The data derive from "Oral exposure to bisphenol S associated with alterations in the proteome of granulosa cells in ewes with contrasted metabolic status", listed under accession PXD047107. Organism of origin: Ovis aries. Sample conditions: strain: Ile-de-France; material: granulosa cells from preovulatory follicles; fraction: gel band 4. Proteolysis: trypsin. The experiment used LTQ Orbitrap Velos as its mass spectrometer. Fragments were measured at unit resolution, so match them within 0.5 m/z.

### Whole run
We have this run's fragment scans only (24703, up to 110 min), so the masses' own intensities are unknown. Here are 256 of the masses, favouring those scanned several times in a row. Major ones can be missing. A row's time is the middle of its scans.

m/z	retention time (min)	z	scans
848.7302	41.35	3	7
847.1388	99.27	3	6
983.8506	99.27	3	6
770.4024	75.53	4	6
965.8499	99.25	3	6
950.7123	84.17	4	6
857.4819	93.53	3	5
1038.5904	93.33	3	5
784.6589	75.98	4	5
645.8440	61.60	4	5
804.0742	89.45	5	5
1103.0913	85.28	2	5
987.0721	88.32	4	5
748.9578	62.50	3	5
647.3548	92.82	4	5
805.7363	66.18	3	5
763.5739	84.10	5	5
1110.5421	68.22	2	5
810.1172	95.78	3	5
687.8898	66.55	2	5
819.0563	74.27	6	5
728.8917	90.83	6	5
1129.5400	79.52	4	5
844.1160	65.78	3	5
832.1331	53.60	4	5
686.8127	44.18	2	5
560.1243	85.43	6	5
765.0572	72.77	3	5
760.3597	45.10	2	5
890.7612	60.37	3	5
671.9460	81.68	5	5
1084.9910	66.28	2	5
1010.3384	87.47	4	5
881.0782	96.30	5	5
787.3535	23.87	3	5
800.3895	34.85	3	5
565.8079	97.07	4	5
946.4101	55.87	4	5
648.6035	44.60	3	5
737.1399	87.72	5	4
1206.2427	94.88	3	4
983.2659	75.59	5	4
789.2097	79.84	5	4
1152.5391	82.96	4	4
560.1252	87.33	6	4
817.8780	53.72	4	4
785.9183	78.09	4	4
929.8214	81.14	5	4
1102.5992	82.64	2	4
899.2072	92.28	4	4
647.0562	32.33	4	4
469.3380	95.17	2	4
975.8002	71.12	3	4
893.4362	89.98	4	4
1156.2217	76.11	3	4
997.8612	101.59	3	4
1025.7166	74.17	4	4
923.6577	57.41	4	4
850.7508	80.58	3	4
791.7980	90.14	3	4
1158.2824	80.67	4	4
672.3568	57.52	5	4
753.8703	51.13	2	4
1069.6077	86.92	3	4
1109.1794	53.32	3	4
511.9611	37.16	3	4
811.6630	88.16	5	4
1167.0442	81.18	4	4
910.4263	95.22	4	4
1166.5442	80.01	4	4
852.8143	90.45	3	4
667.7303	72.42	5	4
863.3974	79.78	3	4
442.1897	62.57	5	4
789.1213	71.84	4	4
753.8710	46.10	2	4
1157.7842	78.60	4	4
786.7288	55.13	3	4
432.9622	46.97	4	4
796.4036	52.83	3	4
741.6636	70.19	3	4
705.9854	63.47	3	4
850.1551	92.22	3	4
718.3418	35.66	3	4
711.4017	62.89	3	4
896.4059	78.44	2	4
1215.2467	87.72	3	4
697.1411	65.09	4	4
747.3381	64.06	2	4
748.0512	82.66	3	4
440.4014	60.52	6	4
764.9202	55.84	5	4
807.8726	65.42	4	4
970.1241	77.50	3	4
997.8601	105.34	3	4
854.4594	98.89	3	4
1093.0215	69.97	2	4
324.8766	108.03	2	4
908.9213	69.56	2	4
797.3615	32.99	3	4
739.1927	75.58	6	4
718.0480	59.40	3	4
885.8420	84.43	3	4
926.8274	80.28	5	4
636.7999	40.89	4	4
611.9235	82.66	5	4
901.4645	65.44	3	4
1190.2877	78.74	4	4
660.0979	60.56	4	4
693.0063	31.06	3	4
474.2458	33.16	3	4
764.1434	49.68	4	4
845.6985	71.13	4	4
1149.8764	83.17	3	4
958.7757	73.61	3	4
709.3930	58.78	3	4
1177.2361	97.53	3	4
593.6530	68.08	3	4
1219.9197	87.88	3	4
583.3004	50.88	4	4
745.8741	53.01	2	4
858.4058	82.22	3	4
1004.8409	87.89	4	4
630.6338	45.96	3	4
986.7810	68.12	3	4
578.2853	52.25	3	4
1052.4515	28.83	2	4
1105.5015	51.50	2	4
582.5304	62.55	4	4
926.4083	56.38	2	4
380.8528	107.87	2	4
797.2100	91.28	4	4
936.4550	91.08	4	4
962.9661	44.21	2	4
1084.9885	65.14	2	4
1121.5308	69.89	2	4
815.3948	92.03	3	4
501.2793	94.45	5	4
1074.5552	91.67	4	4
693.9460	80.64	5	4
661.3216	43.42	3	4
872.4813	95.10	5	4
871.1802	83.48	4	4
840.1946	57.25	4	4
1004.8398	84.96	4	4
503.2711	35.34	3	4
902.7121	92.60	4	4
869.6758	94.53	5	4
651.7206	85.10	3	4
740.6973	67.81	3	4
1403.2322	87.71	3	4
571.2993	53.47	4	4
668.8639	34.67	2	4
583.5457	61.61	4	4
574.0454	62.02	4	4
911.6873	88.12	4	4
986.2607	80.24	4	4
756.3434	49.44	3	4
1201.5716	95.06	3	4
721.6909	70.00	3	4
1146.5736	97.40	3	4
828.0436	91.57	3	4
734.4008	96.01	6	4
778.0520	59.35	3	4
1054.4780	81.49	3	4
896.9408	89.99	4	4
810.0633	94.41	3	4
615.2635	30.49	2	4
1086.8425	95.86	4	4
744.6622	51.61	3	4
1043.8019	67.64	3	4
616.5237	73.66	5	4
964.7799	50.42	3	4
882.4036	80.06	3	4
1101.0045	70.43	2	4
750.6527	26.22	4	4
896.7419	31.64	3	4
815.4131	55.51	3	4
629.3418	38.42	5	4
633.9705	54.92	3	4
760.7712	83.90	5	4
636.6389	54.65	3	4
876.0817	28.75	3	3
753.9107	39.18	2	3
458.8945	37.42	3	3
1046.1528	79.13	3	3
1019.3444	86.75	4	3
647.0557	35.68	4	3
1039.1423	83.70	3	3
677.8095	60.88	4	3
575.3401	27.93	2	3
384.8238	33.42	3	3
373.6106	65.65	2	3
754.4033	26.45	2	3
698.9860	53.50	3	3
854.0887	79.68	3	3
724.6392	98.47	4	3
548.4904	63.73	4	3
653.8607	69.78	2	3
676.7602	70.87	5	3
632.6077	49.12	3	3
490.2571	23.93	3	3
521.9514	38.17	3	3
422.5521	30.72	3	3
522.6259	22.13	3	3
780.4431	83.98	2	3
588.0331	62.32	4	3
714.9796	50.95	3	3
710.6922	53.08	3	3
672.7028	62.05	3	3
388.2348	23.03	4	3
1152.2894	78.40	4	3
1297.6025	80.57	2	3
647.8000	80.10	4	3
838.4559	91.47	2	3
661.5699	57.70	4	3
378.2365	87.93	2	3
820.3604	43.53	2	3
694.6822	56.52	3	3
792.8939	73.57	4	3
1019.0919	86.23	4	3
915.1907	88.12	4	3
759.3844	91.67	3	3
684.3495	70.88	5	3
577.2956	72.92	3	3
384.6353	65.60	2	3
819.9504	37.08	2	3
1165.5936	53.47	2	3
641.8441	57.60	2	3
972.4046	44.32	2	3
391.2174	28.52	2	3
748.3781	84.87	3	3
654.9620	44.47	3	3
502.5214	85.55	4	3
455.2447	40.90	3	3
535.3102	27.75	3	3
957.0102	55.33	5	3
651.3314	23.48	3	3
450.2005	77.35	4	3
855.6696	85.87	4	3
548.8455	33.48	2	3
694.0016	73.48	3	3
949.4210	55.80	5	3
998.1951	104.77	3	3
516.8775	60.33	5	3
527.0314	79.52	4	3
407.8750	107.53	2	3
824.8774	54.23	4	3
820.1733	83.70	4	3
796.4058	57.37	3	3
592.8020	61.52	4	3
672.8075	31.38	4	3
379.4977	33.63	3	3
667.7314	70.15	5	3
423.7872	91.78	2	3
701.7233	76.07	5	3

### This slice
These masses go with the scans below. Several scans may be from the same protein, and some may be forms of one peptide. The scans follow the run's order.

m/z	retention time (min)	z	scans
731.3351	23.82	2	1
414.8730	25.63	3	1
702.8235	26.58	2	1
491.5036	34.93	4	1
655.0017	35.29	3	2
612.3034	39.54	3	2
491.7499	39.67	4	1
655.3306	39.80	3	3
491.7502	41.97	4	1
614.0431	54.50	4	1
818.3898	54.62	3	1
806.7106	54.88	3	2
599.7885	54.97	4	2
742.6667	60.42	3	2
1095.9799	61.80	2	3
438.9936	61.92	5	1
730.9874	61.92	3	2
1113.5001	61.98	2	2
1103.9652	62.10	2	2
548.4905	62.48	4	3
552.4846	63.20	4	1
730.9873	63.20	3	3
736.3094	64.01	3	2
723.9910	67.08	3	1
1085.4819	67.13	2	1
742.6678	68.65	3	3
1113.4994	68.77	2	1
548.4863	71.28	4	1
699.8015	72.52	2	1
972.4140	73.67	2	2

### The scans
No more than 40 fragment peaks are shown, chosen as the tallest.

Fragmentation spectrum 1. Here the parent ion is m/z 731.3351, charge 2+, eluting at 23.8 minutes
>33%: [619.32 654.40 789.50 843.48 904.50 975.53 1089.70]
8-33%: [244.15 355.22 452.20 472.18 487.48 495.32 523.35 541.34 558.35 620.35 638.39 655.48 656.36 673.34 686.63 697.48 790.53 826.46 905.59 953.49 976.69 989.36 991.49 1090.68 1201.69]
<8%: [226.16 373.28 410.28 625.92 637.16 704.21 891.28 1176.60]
Likeliest peptide: GDLSNADAVM[Oxidation]NNPK
Match probability: 0.99
From: Hemoglobin subunit beta (HBB, P02075) (or a close relative)
Labelled peaks: 244.15 [y2], 619.32 [y5], 789.50 [y7], 904.50 [y8], 975.53 [y9], 1089.70 [y10], 1176.60 [y11], 373.28 [b4], 487.48 [b5], 558.35 [b6], 673.34 [b7], 843.48 [b9], 226.16 [y2-H2O], 355.22 [b4-H2O], 541.34 [b6-NH3], 656.36 [b7-NH3], 826.46 [b9-NH3], 620.35 [y5 M+1], 790.53 [y7 M+1], 905.59 [y8 M+1], 976.69 [y9 M+1], 1090.68 [y10 M+1]

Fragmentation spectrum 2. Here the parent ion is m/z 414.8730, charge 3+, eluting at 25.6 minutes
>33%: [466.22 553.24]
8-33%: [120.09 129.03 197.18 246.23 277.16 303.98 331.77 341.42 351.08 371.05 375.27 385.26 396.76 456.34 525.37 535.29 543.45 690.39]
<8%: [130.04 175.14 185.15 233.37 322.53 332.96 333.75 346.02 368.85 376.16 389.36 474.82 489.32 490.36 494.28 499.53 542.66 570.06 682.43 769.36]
Likeliest peptide: KVLDSFSN[Deamidated]GM[Oxidation]K
Match probability: 0.99
From: Hemoglobin subunit beta (HBB, P02075) (or a close relative)
Labelled peaks: 466.22 [y4], 553.24 [y5], 341.42 [b3], 456.34 [b4], 543.45 [b5], 690.39 [b6], 346.02 [b6^2], 389.36 [b7^2], 129.03 [y1-H2O], 769.36 [y7-H2O], 385.26 [y7-H2O^2], 525.37 [b5-H2O], 277.16 [y5^2 or y2-NH3], 351.08 [y3 or y6^2], 120.09 [imm. F]

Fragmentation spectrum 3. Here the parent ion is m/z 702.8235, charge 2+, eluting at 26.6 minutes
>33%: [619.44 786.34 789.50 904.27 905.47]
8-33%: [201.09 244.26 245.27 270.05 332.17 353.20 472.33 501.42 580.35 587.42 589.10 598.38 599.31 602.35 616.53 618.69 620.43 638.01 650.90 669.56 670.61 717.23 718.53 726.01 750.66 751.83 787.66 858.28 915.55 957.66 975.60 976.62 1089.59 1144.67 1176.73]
Against scan 1, the neutral mass is about 57.02 Da lighter. Recurring here: scan 1's y2, y5, y7, y8, y9, y10 and y11. Moved by the same mass: scan 1's b6 to 501.42 (b5 here), b7 to 616.53 (b6 here), b9 to 786.34 (b8 here).
Likeliest peptide: DLSNADAVM[Oxidation]NNPK
Match probability: 0.99
From: Hemoglobin subunit beta (HBB, P02075) (or a close relative)
Labelled peaks: 244.26 [y2], 472.33 [y4], 619.44 [y5], 718.53 [y6], 789.50 [y7], 904.27 [y8], 975.60 [y9], 1089.59 [y10], 1176.73 [y11], 589.10 [y11^2], 501.42 [b5], 616.53 [b6], 786.34 [b8], 602.35 [y5-NH3], 957.66 [y9-H2O], 598.38 [b6-H2O], 599.31 [b6-NH3], 669.56 [b7-H2O], 915.55 [b9-H2O], 1144.67 [b11-NH3], 201.09 [a2], 620.43 [y5 M+1], 976.62 [y9 M+1]

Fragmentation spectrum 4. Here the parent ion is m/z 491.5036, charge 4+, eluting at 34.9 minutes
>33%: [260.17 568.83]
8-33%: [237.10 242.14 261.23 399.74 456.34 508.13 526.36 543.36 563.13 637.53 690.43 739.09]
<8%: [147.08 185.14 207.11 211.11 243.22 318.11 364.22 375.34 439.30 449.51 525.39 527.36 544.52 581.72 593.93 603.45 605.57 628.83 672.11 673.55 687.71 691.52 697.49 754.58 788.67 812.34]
Relative to scan 2, the neutral mass is about 720.39 Da heavier. Shared peaks include scan 2's b4, b5 and b6.
Likeliest peptide: KVLDSFSNGM[Oxidation]KHLDDLK
Match probability: 0.99
From: Hemoglobin subunit beta (HBB, P02075) (or a close relative)
Labelled peaks: 147.08 [y1], 260.17 [y2], 375.34 [y3], 508.13 [y8^2], 593.93 [y10^2], 637.53 [y11^2], 754.58 [y13^2], 456.34 [b4], 543.36 [b5], 690.43 [b6], 568.83 [b15^3], 242.14 [y2-H2O], 439.30 [b4-NH3], 525.39 [b5-H2O], 526.36 [b5-NH3], 544.52 [b5 M+1], 691.52 [b6 M+1]

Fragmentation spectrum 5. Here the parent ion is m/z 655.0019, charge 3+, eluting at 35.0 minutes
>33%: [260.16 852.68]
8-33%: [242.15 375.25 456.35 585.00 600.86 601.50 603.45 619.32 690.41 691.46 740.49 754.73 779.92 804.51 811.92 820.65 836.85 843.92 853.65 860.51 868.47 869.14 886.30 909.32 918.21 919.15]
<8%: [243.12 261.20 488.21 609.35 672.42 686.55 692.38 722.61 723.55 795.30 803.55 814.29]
Same neutral mass as scan 4, in a different charge state and at about the same time. Shared peaks include scan 4's b4, b6, y2, y3 and y13^2.
Likeliest peptide: KVLDSFSNGM[Oxidation]KHLDDLK
Match probability: 0.99
From: Hemoglobin subunit beta (HBB, P02075) (or a close relative)
Labelled peaks: 260.16 [y2], 375.25 [y3], 740.49 [y6], 868.47 [y7], 754.73 [y13^2], 811.92 [y14^2], 918.21 [y16^2], 456.35 [b4], 690.41 [b6], 852.68 [b15^2], 242.15 [y2-H2O], 585.00 [y10-H2O^2], 603.45 [y5 or b11-H2O^2], 909.32 [b16^2 or y16-H2O^2]

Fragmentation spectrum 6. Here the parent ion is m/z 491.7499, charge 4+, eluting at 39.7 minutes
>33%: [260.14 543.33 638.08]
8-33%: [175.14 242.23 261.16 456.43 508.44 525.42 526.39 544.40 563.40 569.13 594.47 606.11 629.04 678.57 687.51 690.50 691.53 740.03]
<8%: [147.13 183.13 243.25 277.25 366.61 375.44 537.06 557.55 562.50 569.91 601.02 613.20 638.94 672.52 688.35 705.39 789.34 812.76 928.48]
Compared with scan 4, the neutral mass is about 0.99 Da heavier. Shared peaks include that scan's b4, b5, b6, b15^3, y1, y2 and y8^2.
Likeliest peptide: KVLDSFSN[Deamidated]GM[Oxidation]KHLDDLK
Match probability: 0.90
From: Hemoglobin subunit beta (HBB, P02075) (or a close relative)
Labelled peaks: 147.13 [y1], 260.14 [y2], 508.44 [y8^2], 537.06 [y9^2], 594.47 [y10^2], 638.08 [y11^2], 812.76 [y14^2], 456.43 [b4], 543.33 [b5], 690.50 [b6], 569.13 [b15^3], 242.23 [y2-H2O], 629.04 [y11-H2O^2], 525.42 [b5-H2O], 544.40 [b5 M+1], 691.53 [b6 M+1]

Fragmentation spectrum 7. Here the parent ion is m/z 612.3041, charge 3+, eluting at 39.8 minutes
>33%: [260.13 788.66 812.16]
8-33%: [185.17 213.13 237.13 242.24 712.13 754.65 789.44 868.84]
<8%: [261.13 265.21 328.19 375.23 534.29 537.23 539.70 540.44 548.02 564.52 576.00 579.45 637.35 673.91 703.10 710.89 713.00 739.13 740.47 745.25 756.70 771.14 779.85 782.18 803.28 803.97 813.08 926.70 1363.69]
Compared with scan 5, the neutral mass is about 128.09 Da lighter. Recurring here: that scan's y2, y3, y6, y13^2 and y14^2. Moved by the same mass, divided by the ion's charge: scan 5's b4 to 328.19 (b3 here), b15^2 to 788.66 (b14^2 here).
Likeliest peptide: VLDSFSNGM[Oxidation]KHLDDLK
Match probability: 0.98
From: Hemoglobin subunit beta (HBB, P02075) (or a close relative)
Labelled peaks: 260.13 [y2], 375.23 [y3], 740.47 [y6], 537.23 [y9^2], 637.35 [y11^2], 710.89 [y12^2], 754.65 [y13^2], 812.16 [y14^2], 868.84 [y15^2], 213.13 [b2], 328.19 [b3], 788.66 [b14^2], 242.24 [y2-H2O], 185.17 [a2], 534.29 [a5]

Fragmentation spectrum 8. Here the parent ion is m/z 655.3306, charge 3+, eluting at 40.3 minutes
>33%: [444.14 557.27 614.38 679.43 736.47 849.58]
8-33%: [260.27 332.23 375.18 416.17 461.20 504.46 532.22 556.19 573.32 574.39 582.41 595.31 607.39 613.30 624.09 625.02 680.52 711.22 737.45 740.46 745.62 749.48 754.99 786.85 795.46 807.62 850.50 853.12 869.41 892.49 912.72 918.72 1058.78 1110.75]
Relative to scan 4, this peptide measures about 0.98 Da heavier. The peaks in common include that scan's y2, y3 and y13^2.
Likeliest peptide: KVLDSFSN[Deamidated]GM[Oxidation]KHLDDLK
Match probability: 0.95
From: Hemoglobin subunit beta (HBB, P02075) (or a close relative)
Labelled peaks: 260.27 [y2], 375.18 [y3], 740.46 [y6], 711.22 [y12^2], 754.99 [y13^2], 869.41 [y15^2], 918.72 [y16^2], 892.49 [b8], 795.46 [b14^2], 853.12 [b15^2], 749.48 [a7]

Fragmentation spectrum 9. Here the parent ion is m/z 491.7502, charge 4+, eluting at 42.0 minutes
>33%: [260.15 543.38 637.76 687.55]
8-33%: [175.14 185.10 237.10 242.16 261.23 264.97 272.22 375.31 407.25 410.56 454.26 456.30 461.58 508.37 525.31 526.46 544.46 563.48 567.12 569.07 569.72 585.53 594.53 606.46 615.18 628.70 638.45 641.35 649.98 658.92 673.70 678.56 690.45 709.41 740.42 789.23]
The same precursor as scan 6, but 2 min later. Shared peaks include scan 6's b4, b5, b6, b15^3, y2, y8^2, y10^2 and y11^2.
Likeliest peptide: KVLDSFSN[Deamidated]GM[Oxidation]KHLDDLK
Match probability: 0.90
From: Hemoglobin subunit beta (HBB, P02075) (or a close relative)
Labelled peaks: 260.15 [y2], 375.31 [y3], 740.42 [y6], 508.37 [y8^2], 594.53 [y10^2], 637.76 [y11^2], 456.30 [b4], 543.38 [b5], 272.22 [b5^2], 690.45 [b6], 569.07 [b15^3], 242.16 [y2-H2O], 525.31 [b5-H2O], 544.46 [b5 M+1]

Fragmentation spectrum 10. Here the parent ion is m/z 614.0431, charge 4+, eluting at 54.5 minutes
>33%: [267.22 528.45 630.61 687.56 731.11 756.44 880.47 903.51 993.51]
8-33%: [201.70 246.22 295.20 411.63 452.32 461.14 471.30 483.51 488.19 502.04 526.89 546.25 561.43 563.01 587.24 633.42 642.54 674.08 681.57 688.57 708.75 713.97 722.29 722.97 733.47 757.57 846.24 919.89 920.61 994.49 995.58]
Likeliest peptide: FFEHFGDLSNADAVM[Oxidation]NNPK[Carbamidomethyl]VK
Match probability: 0.65
Alternative assignments: something unlisted (prob. 0.35)
From: Hemoglobin subunit beta (HBB, P02075) (or a close relative), if the peptide is right
Labelled peaks: 246.22 [y2], 528.45 [y4], 642.54 [y5], 756.44 [y6], 903.51 [y7], 452.32 [y7^2], 502.04 [y8^2], 630.61 [y11^2], 687.56 [y12^2], 731.11 [y13^2], 295.20 [b2], 561.43 [b4], 880.47 [b7], 993.51 [b8], 633.42 [b11^2], 267.22 [a2], 757.57 [y6 M+1], 994.49 [b8 M+1]

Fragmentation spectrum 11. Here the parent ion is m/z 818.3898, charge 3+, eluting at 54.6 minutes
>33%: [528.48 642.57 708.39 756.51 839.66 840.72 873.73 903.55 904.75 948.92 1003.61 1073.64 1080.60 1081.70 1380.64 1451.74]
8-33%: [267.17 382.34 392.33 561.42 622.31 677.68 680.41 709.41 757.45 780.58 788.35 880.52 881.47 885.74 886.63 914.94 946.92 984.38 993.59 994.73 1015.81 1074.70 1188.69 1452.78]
Likeliest peptide: FFEHFGDLSNADAVM[Oxidation]NNPK[Carbamidomethyl]VK
Match probability: 0.65
Alternative assignments: FFEHFGDLSNADAVM[Oxidation]NNPKVK[Carbamidomethyl] (prob. 0.05); something unlisted (prob. 0.30)
Same sequence; the site is what is uncertain.
From: Hemoglobin subunit beta (HBB, P02075) (or a close relative), if the peptide is right
Labelled peaks for the leading candidate: 528.48 [y4], 642.57 [y5], 756.51 [y6], 903.55 [y7], 1073.64 [y9], 1188.69 [y10], 873.73 [y16^2], 946.92 [y17^2], 1015.81 [y18^2], 677.68 [y18^3], 561.42 [b4], 708.39 [b5], 880.52 [b7], 993.59 [b8], 1080.60 [b9], 1380.64 [b12], 1451.74 [b13], 267.17 [a2], 680.41 [a5], 709.41 [b5 M+1], 757.45 [y6 M+1], 904.75 [y7 M+1], 1074.70 [y9 M+1], 1452.78 [b13 M+1]

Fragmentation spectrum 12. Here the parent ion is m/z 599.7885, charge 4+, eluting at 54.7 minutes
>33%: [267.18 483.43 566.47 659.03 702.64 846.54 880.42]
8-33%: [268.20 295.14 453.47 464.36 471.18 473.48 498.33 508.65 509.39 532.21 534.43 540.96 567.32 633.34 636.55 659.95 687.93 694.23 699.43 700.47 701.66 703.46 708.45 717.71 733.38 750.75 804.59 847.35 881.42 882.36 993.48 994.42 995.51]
Likeliest peptide: FFEHFGDLSNADAVM[Oxidation]NNPKVK
Match probability: 0.99
From: Hemoglobin subunit beta (HBB, P02075) (or a close relative)
Labelled peaks: 699.43 [y6], 846.54 [y7], 473.48 [y8^2], 566.47 [y10^2], 659.03 [y12^2], 702.64 [y13^2], 295.14 [b2], 708.45 [b5], 880.42 [b7], 993.48 [b8], 540.96 [b9^2], 633.34 [b11^2], 267.18 [a2], 847.35 [y7 M+1], 881.42 [b7 M+1], 994.42 [b8 M+1]

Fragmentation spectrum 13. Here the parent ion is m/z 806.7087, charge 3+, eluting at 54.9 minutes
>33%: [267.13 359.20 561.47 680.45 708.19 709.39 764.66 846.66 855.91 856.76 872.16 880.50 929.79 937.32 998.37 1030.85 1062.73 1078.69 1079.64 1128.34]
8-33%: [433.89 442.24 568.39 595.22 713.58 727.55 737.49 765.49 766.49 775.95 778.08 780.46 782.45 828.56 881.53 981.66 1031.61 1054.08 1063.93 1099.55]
Likeliest peptide: FFEHFGDLSNADAVM[Oxidation]NNPKVK + a sodium ion in place of a proton (+21.982 Da) (site open)
Match probability: 0.40
Alternative assignments: something unlisted (prob. 0.60)
From: Hemoglobin subunit beta (HBB, P02075) (or a close relative), if the peptide is right
Labelled peaks: 846.66 [y7], 713.58 [y13^2], 855.91 [y16^2], 929.79 [y17^2], 998.37 [y18^2], 1062.73 [y19^2], 561.47 [b4], 880.50 [b7], 828.56 [y7-H2O], 778.08 [b14-H2O^2], 267.13 [a2], 737.49 [b13^2 or a6]

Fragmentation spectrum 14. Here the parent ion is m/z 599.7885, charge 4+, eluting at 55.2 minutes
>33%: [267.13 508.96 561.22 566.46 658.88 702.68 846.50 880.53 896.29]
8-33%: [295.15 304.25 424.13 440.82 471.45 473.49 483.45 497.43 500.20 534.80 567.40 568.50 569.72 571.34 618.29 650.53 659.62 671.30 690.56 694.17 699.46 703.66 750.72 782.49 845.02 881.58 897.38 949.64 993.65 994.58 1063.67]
The same precursor as scan 12. Shared peaks include scan 12's b7, b8, y6, y7, y8^2, y10^2, y12^2 and y13^2.
Likeliest peptide: FFEHFGDLSNADAVM[Oxidation]NNPKVK
Match probability: 0.99
From: Hemoglobin subunit beta (HBB, P02075) (or a close relative)
Labelled peaks: 471.45 [y4], 699.46 [y6], 846.50 [y7], 473.49 [y8^2], 508.96 [y9^2], 566.46 [y10^2], 658.88 [y12^2], 702.68 [y13^2], 845.02 [y16^2], 295.15 [b2], 424.13 [b3], 561.22 [b4], 880.53 [b7], 440.82 [b7^2], 993.65 [b8], 497.43 [b8^2], 267.13 [a2], 881.58 [b7 M+1], 994.58 [b8 M+1]

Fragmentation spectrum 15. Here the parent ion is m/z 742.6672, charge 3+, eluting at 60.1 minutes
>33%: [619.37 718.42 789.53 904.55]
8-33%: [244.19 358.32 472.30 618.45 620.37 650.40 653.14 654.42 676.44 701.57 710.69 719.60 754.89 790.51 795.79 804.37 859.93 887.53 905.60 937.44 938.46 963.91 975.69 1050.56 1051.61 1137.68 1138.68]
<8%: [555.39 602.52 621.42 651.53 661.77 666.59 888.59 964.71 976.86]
Likeliest peptide: [Carbamidomethyl]-FFEHFGDLSNADAVM[Oxidation]NNPK
Match probability: 0.40
Alternative assignments: FFEH[Carbamidomethyl]FGDLSNADAVM[Oxidation]NNPK (prob. 0.20); FFE[Carbamidomethyl]HFGDLSNADAVM[Oxidation]NNPK (prob. 0.05); something unlisted (prob. 0.35)
Same sequence; the site is what is uncertain.
From: Hemoglobin subunit beta (HBB, P02075) (or a close relative), if the peptide is right
Labelled peaks for the leading candidate: 244.19 [y2], 358.32 [y3], 472.30 [y4], 619.37 [y5], 718.42 [y6], 789.53 [y7], 904.55 [y8], 975.69 [y9], 618.45 [b4], 937.44 [b7], 1050.56 [b8], 1137.68 [b9], 661.77 [b11^2], 754.89 [b13^2], 887.53 [y8-NH3], 804.37 [b14^2 or b6-H2O], 620.37 [y5 M+1], 790.51 [y7 M+1], 888.59 [y8-NH3 M+1], 905.60 [y8 M+1], 976.86 [y9 M+1], 1051.61 [b8 M+1], 1138.68 [b9 M+1]

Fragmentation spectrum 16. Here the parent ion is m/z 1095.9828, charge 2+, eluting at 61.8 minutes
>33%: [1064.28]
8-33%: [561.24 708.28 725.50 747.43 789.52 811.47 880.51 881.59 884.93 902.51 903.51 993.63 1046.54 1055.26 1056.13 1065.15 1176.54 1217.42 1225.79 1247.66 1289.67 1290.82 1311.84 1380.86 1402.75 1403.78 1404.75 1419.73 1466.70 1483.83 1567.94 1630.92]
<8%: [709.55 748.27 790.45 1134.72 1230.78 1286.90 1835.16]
Likeliest peptide: FFEHFGDLSNADAVM[Oxidation]NNPK with a sodium ion in place of a proton (+21.982 Da) (unlocalised)
Match probability: 0.40
Alternative assignments: something unlisted (prob. 0.60)
From: Hemoglobin subunit beta (HBB, P02075) (or a close relative), if the peptide is right
Labelled peaks: 789.52 [y7], 1311.84 [y12], 1483.83 [y14], 1630.92 [y15], 880.51 [b7], 993.63 [b8], 1402.75 [b12], 1466.70 [y14-NH3], 747.43 [b6-H2O], 1247.66 [b11-H2O], 748.27 [b6-H2O M+1], 790.45 [y7 M+1], 881.59 [b7 M+1], 1403.78 [b12 M+1]

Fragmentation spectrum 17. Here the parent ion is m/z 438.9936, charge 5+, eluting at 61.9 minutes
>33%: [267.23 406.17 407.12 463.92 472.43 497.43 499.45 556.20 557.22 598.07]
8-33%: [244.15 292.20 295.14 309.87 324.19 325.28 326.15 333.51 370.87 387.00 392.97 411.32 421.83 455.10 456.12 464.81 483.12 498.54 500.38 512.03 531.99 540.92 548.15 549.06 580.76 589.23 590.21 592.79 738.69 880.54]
Relative to scan 12, this peptide measures about 205.19 Da lighter. The peaks in common include that scan's b2, b7 and b9^2. Shifted by that mass, divided by the ion's charge: that scan's y10^2 to 463.92 (y8^2 here), y12^2 to 556.20 (y10^2 here).
Likeliest peptide: FFEHFGDLSNADAVMNNPK, carrying a potassium ion in place of a proton (+37.956 Da) at an undetermined site
Match probability: 0.90
From: Hemoglobin subunit beta (HBB, P02075) (or a close relative)
Labelled peaks: 244.15 [y2], 472.43 [y4], 463.92 [y8^2], 499.45 [y9^2], 556.20 [y10^2], 590.21 [y16^3], 295.14 [b2], 880.54 [b7], 497.43 [b8^2], 540.92 [b9^2], 598.07 [b10^2], 406.17 [b3-H2O], 531.99 [b9-H2O^2], 267.23 [a2]

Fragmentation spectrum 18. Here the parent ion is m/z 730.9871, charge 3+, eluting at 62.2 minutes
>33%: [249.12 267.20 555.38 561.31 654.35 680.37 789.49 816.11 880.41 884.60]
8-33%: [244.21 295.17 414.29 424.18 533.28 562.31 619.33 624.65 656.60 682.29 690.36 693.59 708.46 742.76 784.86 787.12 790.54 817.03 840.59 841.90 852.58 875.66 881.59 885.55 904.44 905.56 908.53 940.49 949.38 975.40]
Likeliest peptide: FFEHFGDLSNADAVM[Oxidation]NNPK and a sodium ion in place of a proton (+21.982 Da), position not fixed by the fragments
Match probability: 0.40
Alternative assignments: something unlisted (prob. 0.60)
From: Hemoglobin subunit beta (HBB, P02075) (or a close relative), if the peptide is right
Labelled peaks: 244.21 [y2], 619.33 [y5], 789.49 [y7], 656.60 [y12^2], 742.76 [y14^2], 816.11 [y15^2], 884.60 [y16^2], 949.38 [y17^2], 682.29 [y18^3], 295.17 [b2], 424.18 [b3], 561.31 [b4], 708.46 [b5], 880.41 [b7], 787.12 [b14^2], 690.36 [b5-H2O], 975.40 [b8-H2O], 267.20 [a2], 533.28 [a4], 680.37 [a5], 562.31 [b4 M+1], 790.54 [y7 M+1], 881.59 [b7 M+1]

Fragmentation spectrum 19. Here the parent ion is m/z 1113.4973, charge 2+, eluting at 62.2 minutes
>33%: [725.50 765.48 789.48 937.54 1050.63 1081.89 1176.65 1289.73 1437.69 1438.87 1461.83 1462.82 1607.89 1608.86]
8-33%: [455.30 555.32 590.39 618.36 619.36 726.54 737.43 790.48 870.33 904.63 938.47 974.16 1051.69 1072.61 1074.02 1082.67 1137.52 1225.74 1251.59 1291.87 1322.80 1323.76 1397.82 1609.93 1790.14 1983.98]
Likeliest peptide: [Carbamidomethyl]-FFEHFGDLSNADAVM[Oxidation]NNPK
Match probability: 0.45
Alternative assignments: FFEH[Carbamidomethyl]FGDLSNADAVM[Oxidation]NNPK (prob. 0.20); FFE[Carbamidomethyl]HFGDLSNADAVM[Oxidation]NNPK (prob. 0.05); something unlisted (prob. 0.30)
Same sequence; the site is what is uncertain.
From: Hemoglobin subunit beta (HBB, P02075) (or a close relative), if the peptide is right
Labelled peaks for the leading candidate: 619.36 [y5], 789.48 [y7], 904.63 [y8], 1176.65 [y11], 1289.73 [y12], 1461.83 [y14], 1608.86 [y15], 618.36 [b4], 765.48 [b5], 937.54 [b7], 1050.63 [b8], 1137.52 [b9], 1251.59 [b10], 1322.80 [b11], 1437.69 [b12], 1607.89 [b14], 455.30 [y4-NH3], 1072.61 [y10-NH3], 590.39 [a4], 737.43 [a5], 938.47 [b7 M+1], 1051.69 [b8 M+1], 1323.76 [b11 M+1], 1438.87 [b12 M+1], 1609.93 [y15 M+1]

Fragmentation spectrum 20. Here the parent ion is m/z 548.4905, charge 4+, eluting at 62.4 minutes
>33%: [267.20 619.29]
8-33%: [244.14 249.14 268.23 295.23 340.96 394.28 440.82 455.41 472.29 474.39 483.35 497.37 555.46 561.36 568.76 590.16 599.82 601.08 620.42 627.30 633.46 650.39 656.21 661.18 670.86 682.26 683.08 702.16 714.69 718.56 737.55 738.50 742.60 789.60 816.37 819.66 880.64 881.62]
Relative to scan 12, this peptide measures about 205.19 Da lighter. Shared peaks include that scan's b2 and b11^2. Moved by the same mass, divided by the ion's charge: that scan's y13^2 to 599.82 (y11^2 here).
Likeliest peptide: FFEHFGDLSNADAVM[Oxidation]NNPK and a sodium ion in place of a proton (+21.982 Da), position not fixed by the fragments
Match probability: 0.90
From: Hemoglobin subunit beta (HBB, P02075) (or a close relative)
Labelled peaks: 244.14 [y2], 472.29 [y4], 619.29 [y5], 718.56 [y6], 789.60 [y7], 599.82 [y11^2], 656.21 [y12^2], 742.60 [y14^2], 682.26 [y18^3], 295.23 [b2], 561.36 [b4], 440.82 [b7^2], 497.37 [b8^2], 633.46 [b11^2], 702.16 [b12^2], 737.55 [b13^2], 267.20 [a2], 620.42 [y5 M+1]

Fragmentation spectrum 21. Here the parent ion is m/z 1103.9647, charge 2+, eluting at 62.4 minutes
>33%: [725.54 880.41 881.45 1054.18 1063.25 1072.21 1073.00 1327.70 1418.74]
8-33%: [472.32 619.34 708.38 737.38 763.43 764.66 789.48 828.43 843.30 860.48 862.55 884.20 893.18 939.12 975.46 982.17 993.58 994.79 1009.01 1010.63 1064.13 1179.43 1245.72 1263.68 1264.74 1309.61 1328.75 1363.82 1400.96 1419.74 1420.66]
Likeliest peptide: FFEHFGDLSNADAVM[Oxidation]NNPK, carrying a potassium ion in place of a proton (+37.956 Da) at an undetermined site
Match probability: 0.40
Alternative assignments: something unlisted (prob. 0.60)
From: Hemoglobin subunit beta (HBB, P02075) (or a close relative), if the peptide is right
Labelled peaks: 472.32 [y4], 619.34 [y5], 789.48 [y7], 1327.70 [y12], 708.38 [b5], 880.41 [b7], 993.58 [b8], 1418.74 [b12], 1309.61 [y12-H2O], 862.55 [b7-H2O], 975.46 [b8-H2O], 737.38 [a6], 881.45 [b7 M+1], 1328.75 [y12 M+1], 1419.74 [b12 M+1]

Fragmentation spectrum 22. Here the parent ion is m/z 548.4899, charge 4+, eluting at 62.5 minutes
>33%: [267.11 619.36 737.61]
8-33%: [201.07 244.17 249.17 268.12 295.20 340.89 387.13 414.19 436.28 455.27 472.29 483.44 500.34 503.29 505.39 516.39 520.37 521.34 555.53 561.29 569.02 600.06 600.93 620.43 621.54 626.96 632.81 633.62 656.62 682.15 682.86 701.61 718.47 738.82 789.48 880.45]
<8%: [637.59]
Same precursor as scan 20 and at about the same time. Shared peaks include scan 20's b13^2, y2, y4, y5, y6, y7, y11^2 and y12^2.
Likeliest peptide: FFEHFGDLSNADAVM[Oxidation]NNPK with a sodium ion in place of a proton (+21.982 Da); the site is not settled
Match probability: 0.90
From: Hemoglobin subunit beta (HBB, P02075) (or a close relative)
Labelled peaks: 244.17 [y2], 472.29 [y4], 619.36 [y5], 718.47 [y6], 789.48 [y7], 600.06 [y11^2], 656.62 [y12^2], 295.20 [b2], 561.29 [b4], 880.45 [b7], 633.62 [b11^2], 737.61 [b13^2], 455.27 [y4-NH3], 267.11 [a2], 620.43 [y5 M+1]

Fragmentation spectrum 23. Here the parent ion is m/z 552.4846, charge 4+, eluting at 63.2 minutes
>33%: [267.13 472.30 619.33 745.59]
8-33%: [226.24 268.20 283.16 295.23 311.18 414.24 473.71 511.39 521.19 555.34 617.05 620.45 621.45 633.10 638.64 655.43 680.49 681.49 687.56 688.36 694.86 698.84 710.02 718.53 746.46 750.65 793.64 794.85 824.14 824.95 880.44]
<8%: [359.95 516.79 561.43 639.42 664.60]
Compared with scan 20, this peptide measures about 15.98 Da heavier. Shared peaks include that scan's b2, b4, y4, y5 and y6. Shifted by that mass, divided by the ion's charge: that scan's b12^2 to 710.02, b13^2 to 745.59, y12^2 to 664.60, y14^2 to 750.65.
Likeliest peptide: FFEHFGDLSNADAVM[Oxidation]NNPK with a calcium ion in place of two protons (+37.947 Da) (unlocalised)
Match probability: 0.90
From: Hemoglobin subunit beta (HBB, P02075) (or a close relative)
Labelled peaks: 472.30 [y4], 619.33 [y5], 718.53 [y6], 359.95 [y6^2], 664.60 [y12^2], 750.65 [y14^2], 824.14 [y15^2], 638.64 [y17^3], 295.23 [b2], 561.43 [b4], 880.44 [b7], 710.02 [b12^2], 745.59 [b13^2], 226.24 [y2-H2O], 267.13 [a2], 620.45 [y5 M+1]

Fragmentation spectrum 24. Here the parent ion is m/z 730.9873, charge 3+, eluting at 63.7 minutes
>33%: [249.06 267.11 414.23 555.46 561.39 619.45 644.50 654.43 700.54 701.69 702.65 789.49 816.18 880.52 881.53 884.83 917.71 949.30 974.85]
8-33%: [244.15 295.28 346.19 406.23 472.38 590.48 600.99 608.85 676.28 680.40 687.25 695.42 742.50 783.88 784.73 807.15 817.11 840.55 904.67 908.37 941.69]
The same neutral mass as scan 20, at another charge. A modification may sit on another residue here, which would move the fragments between the two sites. Recurring here: scan 20's b2, b4, y2, y4, y5, y7 and y14^2.
Likeliest peptide: FFEHFGDLSNADAVM[Oxidation]NNPK plus a sodium ion in place of a proton (+21.982 Da), site not determined
Match probability: 0.90
From: Hemoglobin subunit beta (HBB, P02075) (or a close relative)
Labelled peaks: 244.15 [y2], 472.38 [y4], 619.45 [y5], 789.49 [y7], 904.67 [y8], 742.50 [y14^2], 816.18 [y15^2], 884.83 [y16^2], 949.30 [y17^2], 295.28 [b2], 561.39 [b4], 608.85 [b10^2], 644.50 [b11^2], 917.71 [b16^2], 974.85 [b17^2], 807.15 [y15-H2O^2], 406.23 [b3-H2O], 267.11 [a2], 680.40 [a5]

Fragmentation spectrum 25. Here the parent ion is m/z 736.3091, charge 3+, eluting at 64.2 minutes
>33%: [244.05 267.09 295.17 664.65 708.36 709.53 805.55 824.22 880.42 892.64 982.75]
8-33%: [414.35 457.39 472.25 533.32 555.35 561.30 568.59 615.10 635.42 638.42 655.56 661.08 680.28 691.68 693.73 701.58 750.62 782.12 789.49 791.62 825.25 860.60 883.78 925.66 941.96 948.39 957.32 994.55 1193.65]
Same neutral mass as scan 23, in a different charge state. Recurring here: scan 23's b4, b7, b12^2, y4, y12^2, y14^2, y15^2 and y17^3.
Likeliest peptide: FFEHFGDLSNADAVM[Oxidation]NNPK with a calcium ion in place of two protons (+37.947 Da); the site is not settled
Match probability: 0.90
From: Hemoglobin subunit beta (HBB, P02075) (or a close relative)
Labelled peaks: 244.05 [y2], 472.25 [y4], 789.49 [y7], 664.65 [y12^2], 750.62 [y14^2], 824.22 [y15^2], 892.64 [y16^2], 957.32 [y17^2], 638.42 [y17^3], 295.17 [b2], 561.30 [b4], 708.36 [b5], 880.42 [b7], 709.53 [b12^2], 925.66 [b16^2], 982.75 [b17^2], 555.35 [y10-H2O^2], 267.09 [a2], 533.32 [a4]

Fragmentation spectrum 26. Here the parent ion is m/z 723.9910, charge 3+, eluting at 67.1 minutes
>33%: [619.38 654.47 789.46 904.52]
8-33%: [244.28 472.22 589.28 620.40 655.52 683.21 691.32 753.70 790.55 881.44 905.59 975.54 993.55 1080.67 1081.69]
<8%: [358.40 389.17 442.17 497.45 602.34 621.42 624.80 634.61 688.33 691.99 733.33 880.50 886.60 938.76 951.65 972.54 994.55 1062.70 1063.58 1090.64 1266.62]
Compared with scan 22, the neutral mass is about 20.98 Da lighter. The peaks in common include that scan's b7, y2, y4, y5 and y7.
Likeliest peptide: FFEHFGDLSN[Deamidated]ADAVM[Oxidation]NNPK
Match probability: 0.95
From: Hemoglobin subunit beta (HBB, P02075) (or a close relative)
Labelled peaks: 244.28 [y2], 358.40 [y3], 472.22 [y4], 619.38 [y5], 789.46 [y7], 904.52 [y8], 1090.64 [y10], 938.76 [y17^2], 880.50 [b7], 993.55 [b8], 497.45 [b8^2], 1080.67 [b9], 1266.62 [b11], 691.32 [b12^2], 602.34 [y5-NH3], 886.60 [y8-H2O], 624.80 [b11-H2O^2], 589.28 [y11^2 or b10-H2O^2], 975.54 [y9 or b8-H2O], 620.40 [y5 M+1], 790.55 [y7 M+1], 905.59 [y8 M+1], 994.55 [b8 M+1], 1081.69 [b9 M+1]

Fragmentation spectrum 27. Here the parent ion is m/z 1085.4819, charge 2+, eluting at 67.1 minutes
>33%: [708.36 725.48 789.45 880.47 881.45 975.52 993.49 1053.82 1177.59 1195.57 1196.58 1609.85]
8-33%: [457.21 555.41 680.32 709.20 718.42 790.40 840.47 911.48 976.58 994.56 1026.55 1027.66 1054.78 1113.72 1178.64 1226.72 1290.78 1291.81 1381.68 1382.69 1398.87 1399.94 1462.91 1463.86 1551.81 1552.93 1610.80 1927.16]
Same neutral mass as scan 26, at another charge and at about the same time. The peaks in common include that scan's b7, b8 and y7.
Likeliest peptide: FFEHFGDLSN[Deamidated]ADAVM[Oxidation]NNPK
Match probability: 0.98
From: Hemoglobin subunit beta (HBB, P02075) (or a close relative)
Labelled peaks: 718.42 [y6], 789.45 [y7], 975.52 [y9], 1177.59 [y11], 1290.78 [y12], 1609.85 [y15], 708.36 [b5], 880.47 [b7], 993.49 [b8], 1195.57 [b10], 1381.68 [b12], 1551.81 [b14], 680.32 [a5], 709.20 [b5 M+1], 881.45 [b7 M+1], 976.58 [y9 M+1], 994.56 [b8 M+1], 1178.64 [y11 M+1], 1196.58 [b10 M+1], 1382.69 [b12 M+1], 1552.93 [b14 M+1], 1610.80 [y15 M+1]

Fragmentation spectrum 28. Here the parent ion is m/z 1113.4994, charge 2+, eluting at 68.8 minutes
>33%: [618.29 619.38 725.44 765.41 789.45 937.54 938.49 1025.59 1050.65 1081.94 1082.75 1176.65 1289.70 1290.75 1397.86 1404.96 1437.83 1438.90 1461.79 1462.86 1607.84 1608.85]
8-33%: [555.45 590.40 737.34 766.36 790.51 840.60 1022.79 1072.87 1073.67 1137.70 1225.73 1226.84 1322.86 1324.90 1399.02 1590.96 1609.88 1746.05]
Against scan 27, the neutral mass is about 56.03 Da heavier. Recurring here: scan 27's y7. Moved by the same mass: that scan's b12 to 1437.83, b14 to 1607.84.
Likeliest peptide: [Carbamidomethyl]-FFEHFGDLSNADAVM[Oxidation]NNPK
Match probability: 0.55
Alternative assignments: FFEH[Carbamidomethyl]FGDLSNADAVM[Oxidation]NNPK (prob. 0.10); FFE[Carbamidomethyl]HFGDLSNADAVM[Oxidation]NNPK (prob. 0.05); something unlisted (prob. 0.30)
Same sequence; the site is what is uncertain.
From: Hemoglobin subunit beta (HBB, P02075) (or a close relative), if the peptide is right
Labelled peaks for the leading candidate: 789.45 [y7], 1176.65 [y11], 1289.70 [y12], 1461.79 [y14], 1608.85 [y15], 1746.05 [y16], 618.29 [b4], 765.41 [b5], 937.54 [b7], 1050.65 [b8], 1137.70 [b9], 1322.86 [b11], 1437.83 [b12], 1607.84 [b14], 590.40 [a4], 737.34 [a5], 766.36 [b5 M+1], 790.51 [y7 M+1], 938.49 [b7 M+1], 1290.75 [y12 M+1], 1438.90 [b12 M+1], 1462.86 [y14 M+1], 1609.88 [y15 M+1]

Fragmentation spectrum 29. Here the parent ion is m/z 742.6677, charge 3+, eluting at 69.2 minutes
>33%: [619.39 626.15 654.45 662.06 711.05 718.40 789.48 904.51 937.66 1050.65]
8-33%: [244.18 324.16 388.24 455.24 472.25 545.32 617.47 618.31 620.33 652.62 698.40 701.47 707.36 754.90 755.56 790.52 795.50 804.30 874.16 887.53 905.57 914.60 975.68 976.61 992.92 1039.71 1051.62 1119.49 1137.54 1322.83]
Likeliest peptide: FFEH[Carbamidomethyl]FGDLSNADAVM[Oxidation]NNPK
Match probability: 0.35
Alternative assignments: [Carbamidomethyl]-FFEHFGDLSNADAVM[Oxidation]NNPK (prob. 0.20); FFE[Carbamidomethyl]HFGDLSNADAVM[Oxidation]NNPK (prob. 0.10); something unlisted (prob. 0.35)
Same sequence; the site is what is uncertain.
From: Hemoglobin subunit beta (HBB, P02075) (or a close relative), if the peptide is right
Labelled peaks for the leading candidate: 244.18 [y2], 472.25 [y4], 619.39 [y5], 718.40 [y6], 789.48 [y7], 904.51 [y8], 975.68 [y9], 545.32 [y10^2], 937.66 [b7], 1050.65 [b8], 1137.54 [b9], 626.15 [b10^2], 662.06 [b11^2], 754.90 [b13^2], 455.24 [y4-NH3], 701.47 [y6-NH3], 887.53 [y8-NH3], 617.47 [b10-H2O^2], 795.50 [b14-H2O^2], 620.33 [y5 M+1], 790.52 [y7 M+1], 905.57 [y8 M+1], 976.61 [y9 M+1], 1051.62 [b8 M+1]

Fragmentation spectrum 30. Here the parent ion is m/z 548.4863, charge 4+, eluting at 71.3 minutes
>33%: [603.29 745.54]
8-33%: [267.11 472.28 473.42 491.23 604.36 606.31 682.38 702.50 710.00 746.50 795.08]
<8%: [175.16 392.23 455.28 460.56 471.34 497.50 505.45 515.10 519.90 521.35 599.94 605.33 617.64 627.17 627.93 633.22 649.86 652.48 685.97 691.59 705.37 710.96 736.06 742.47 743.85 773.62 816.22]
Against scan 25, the neutral mass is about 15.99 Da lighter. Shared peaks include scan 25's b12^2 and y4. Moved by the same mass, divided by the ion's charge: that scan's y7 to 773.62, y14^2 to 742.47.
Likeliest peptide: FFEHFGDLSNADAVMNNPK and a calcium ion in place of two protons (+37.947 Da), position not fixed by the fragments
Match probability: 0.90
From: Hemoglobin subunit beta (HBB, P02075) (or a close relative)
Labelled peaks: 472.28 [y4], 603.29 [y5], 702.50 [y6], 773.62 [y7], 599.94 [y11^2], 742.47 [y14^2], 682.38 [y18^3], 710.00 [b12^2], 745.54 [b13^2], 795.08 [b14^2], 267.11 [a2], 473.42 [y4 M+1], 604.36 [y5 M+1]

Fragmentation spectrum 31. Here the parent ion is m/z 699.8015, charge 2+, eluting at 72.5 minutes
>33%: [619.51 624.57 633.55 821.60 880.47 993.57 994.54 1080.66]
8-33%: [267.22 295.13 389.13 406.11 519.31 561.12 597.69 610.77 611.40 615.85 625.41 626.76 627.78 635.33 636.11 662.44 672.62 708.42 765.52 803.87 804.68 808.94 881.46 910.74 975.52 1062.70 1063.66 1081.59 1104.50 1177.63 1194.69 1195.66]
Compared with scan 12, the neutral mass is about 997.54 Da lighter. The peaks in common include scan 12's b2, b5, b7, b8 and b11^2.
Likeliest peptide: FFEHFGDLSNAD
Match probability: 0.99
From: Hemoglobin subunit beta (HBB, P02075) (or a close relative)
Labelled peaks: 406.11 [y4], 519.31 [y5], 975.52 [y9], 1104.50 [y10], 295.13 [b2], 561.12 [b4], 708.42 [b5], 765.52 [b6], 880.47 [b7], 993.57 [b8], 1080.66 [b9], 1194.69 [b10], 633.55 [b11^2], 389.13 [y4-NH3], 1062.70 [b9-H2O], 1177.63 [b10-NH3], 267.22 [a2], 881.46 [b7 M+1], 994.54 [b8 M+1], 1081.59 [b9 M+1], 1195.66 [b10 M+1]

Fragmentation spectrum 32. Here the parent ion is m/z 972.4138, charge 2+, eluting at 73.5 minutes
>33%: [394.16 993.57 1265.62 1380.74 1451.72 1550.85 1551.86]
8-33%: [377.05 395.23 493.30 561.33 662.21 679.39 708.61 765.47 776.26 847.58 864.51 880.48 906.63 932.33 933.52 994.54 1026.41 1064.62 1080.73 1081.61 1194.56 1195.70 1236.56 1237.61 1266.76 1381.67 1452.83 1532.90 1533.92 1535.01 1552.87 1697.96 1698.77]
Relative to scan 12, the neutral mass is about 452.31 Da lighter. The peaks in common include that scan's b5, b7 and b8. Moved by the same mass: scan 12's y7 to 394.16 (y3 here).
Likeliest peptide: FFEHFGDLSNADAVM[Oxidation]NN
Match probability: 0.99
From: Hemoglobin subunit beta (HBB, P02075) (or a close relative)
Labelled peaks: 394.16 [y3], 493.30 [y4], 679.39 [y6], 864.51 [y8], 1064.62 [y10], 1236.56 [y12], 561.33 [b4], 708.61 [b5], 765.47 [b6], 880.48 [b7], 993.57 [b8], 1080.73 [b9], 1194.56 [b10], 1265.62 [b11], 1380.74 [b12], 1451.72 [b13], 1550.85 [b14], 1697.96 [b15], 906.63 [b16^2], 395.23 [y3 M+1], 994.54 [b8 M+1], 1081.61 [b9 M+1], 1195.70 [b10 M+1], 1266.76 [b11 M+1], 1381.67 [b12 M+1], 1452.83 [b13 M+1], 1551.86 [b14 M+1], 1698.77 [b15 M+1]

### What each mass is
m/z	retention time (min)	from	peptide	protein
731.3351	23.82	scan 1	GDLSNADAVM[Oxidation]NNPK	HBB (or a close relative)
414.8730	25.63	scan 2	KVLDSFSN[Deamidated]GM[Oxidation]K	HBB (or a close relative)
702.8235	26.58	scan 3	DLSNADAVM[Oxidation]NNPK	HBB (or a close relative)
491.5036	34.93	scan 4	KVLDSFSNGM[Oxidation]KHLDDLK	HBB (or a close relative)
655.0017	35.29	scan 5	KVLDSFSNGM[Oxidation]KHLDDLK	HBB (or a close relative)
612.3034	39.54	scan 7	VLDSFSNGM[Oxidation]KHLDDLK	HBB (or a close relative)
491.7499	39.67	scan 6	KVLDSFSN[Deamidated]GM[Oxidation]KHLDDLK	HBB (or a close relative)
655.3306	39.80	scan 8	KVLDSFSN[Deamidated]GM[Oxidation]KHLDDLK	HBB (or a close relative)
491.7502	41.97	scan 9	KVLDSFSN[Deamidated]GM[Oxidation]KHLDDLK	HBB (or a close relative)
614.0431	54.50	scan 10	FFEHFGDLSNADAVM[Oxidation]NNPK[Carbamidomethyl]VK (uncertain)	HBB (or a close relative), if the peptide is right
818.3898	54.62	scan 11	FFEHFGDLSNADAVM[Oxidation]NNPK[Carbamidomethyl]VK (uncertain)	HBB (or a close relative), if the peptide is right
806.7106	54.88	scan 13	FFEHFGDLSNADAVM[Oxidation]NNPKVK, carrying a sodium ion in place of a proton (+21.982 Da) at an undetermined site (only a guess)	HBB (or a close relative), if the peptide is right
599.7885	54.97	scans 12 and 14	FFEHFGDLSNADAVM[Oxidation]NNPKVK	HBB (or a close relative)
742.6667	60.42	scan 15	[Carbamidomethyl]-FFEHFGDLSNADAVM[Oxidation]NNPK (only a guess)	HBB (or a close relative), if the peptide is right
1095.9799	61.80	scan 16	FFEHFGDLSNADAVM[Oxidation]NNPK with a sodium ion in place of a proton (+21.982 Da) (unlocalised) (only a guess)	HBB (or a close relative), if the peptide is right
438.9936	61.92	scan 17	FFEHFGDLSNADAVMNNPK with a potassium ion in place of a proton (+37.956 Da) (unlocalised)	HBB (or a close relative)
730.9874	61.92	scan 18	FFEHFGDLSNADAVM[Oxidation]NNPK with a sodium ion in place of a proton (+21.982 Da); the site is not settled (only a guess)	HBB (or a close relative), if the peptide is right
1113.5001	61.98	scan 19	[Carbamidomethyl]-FFEHFGDLSNADAVM[Oxidation]NNPK (only a guess)	HBB (or a close relative), if the peptide is right
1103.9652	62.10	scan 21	FFEHFGDLSNADAVM[Oxidation]NNPK with a potassium ion in place of a proton (+37.956 Da); the site is not settled (only a guess)	HBB (or a close relative), if the peptide is right
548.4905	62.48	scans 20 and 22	FFEHFGDLSNADAVM[Oxidation]NNPK and a sodium ion in place of a proton (+21.982 Da), position not fixed by the fragments	HBB (or a close relative)
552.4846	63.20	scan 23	FFEHFGDLSNADAVM[Oxidation]NNPK with a calcium ion in place of two protons (+37.947 Da) (unlocalised)	HBB (or a close relative)
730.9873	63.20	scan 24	FFEHFGDLSNADAVM[Oxidation]NNPK + a sodium ion in place of a proton (+21.982 Da) (site open)	HBB (or a close relative)
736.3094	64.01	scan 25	FFEHFGDLSNADAVM[Oxidation]NNPK + a calcium ion in place of two protons (+37.947 Da) (site open)	HBB (or a close relative)
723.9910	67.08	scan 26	FFEHFGDLSN[Deamidated]ADAVM[Oxidation]NNPK	HBB (or a close relative)
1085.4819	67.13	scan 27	FFEHFGDLSN[Deamidated]ADAVM[Oxidation]NNPK	HBB (or a close relative)
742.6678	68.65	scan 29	FFEH[Carbamidomethyl]FGDLSNADAVM[Oxidation]NNPK (only a guess)	HBB (or a close relative), if the peptide is right
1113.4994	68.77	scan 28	[Carbamidomethyl]-FFEHFGDLSNADAVM[Oxidation]NNPK (uncertain)	HBB (or a close relative), if the peptide is right
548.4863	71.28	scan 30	FFEHFGDLSNADAVMNNPK + a calcium ion in place of two protons (+37.947 Da) (site open)	HBB (or a close relative)
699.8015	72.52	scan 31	FFEHFGDLSNAD	HBB (or a close relative)
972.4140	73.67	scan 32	FFEHFGDLSNADAVM[Oxidation]NN	HBB (or a close relative)

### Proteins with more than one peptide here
- Scans 1, 2, 3, 4, 5, 6, 7, 8, 9, 12, 14, 17, 20, 22, 23, 24, 25, 26, 27, 30, 31 and 32: 9 peptides of Hemoglobin subunit beta (HBB, P02075). These scans cover residues 40-60 and 65-81 of its 145 residues. Scans 10, 11, 13, 15, 16, 18, 19, 21, 28 and 29 may belong here too.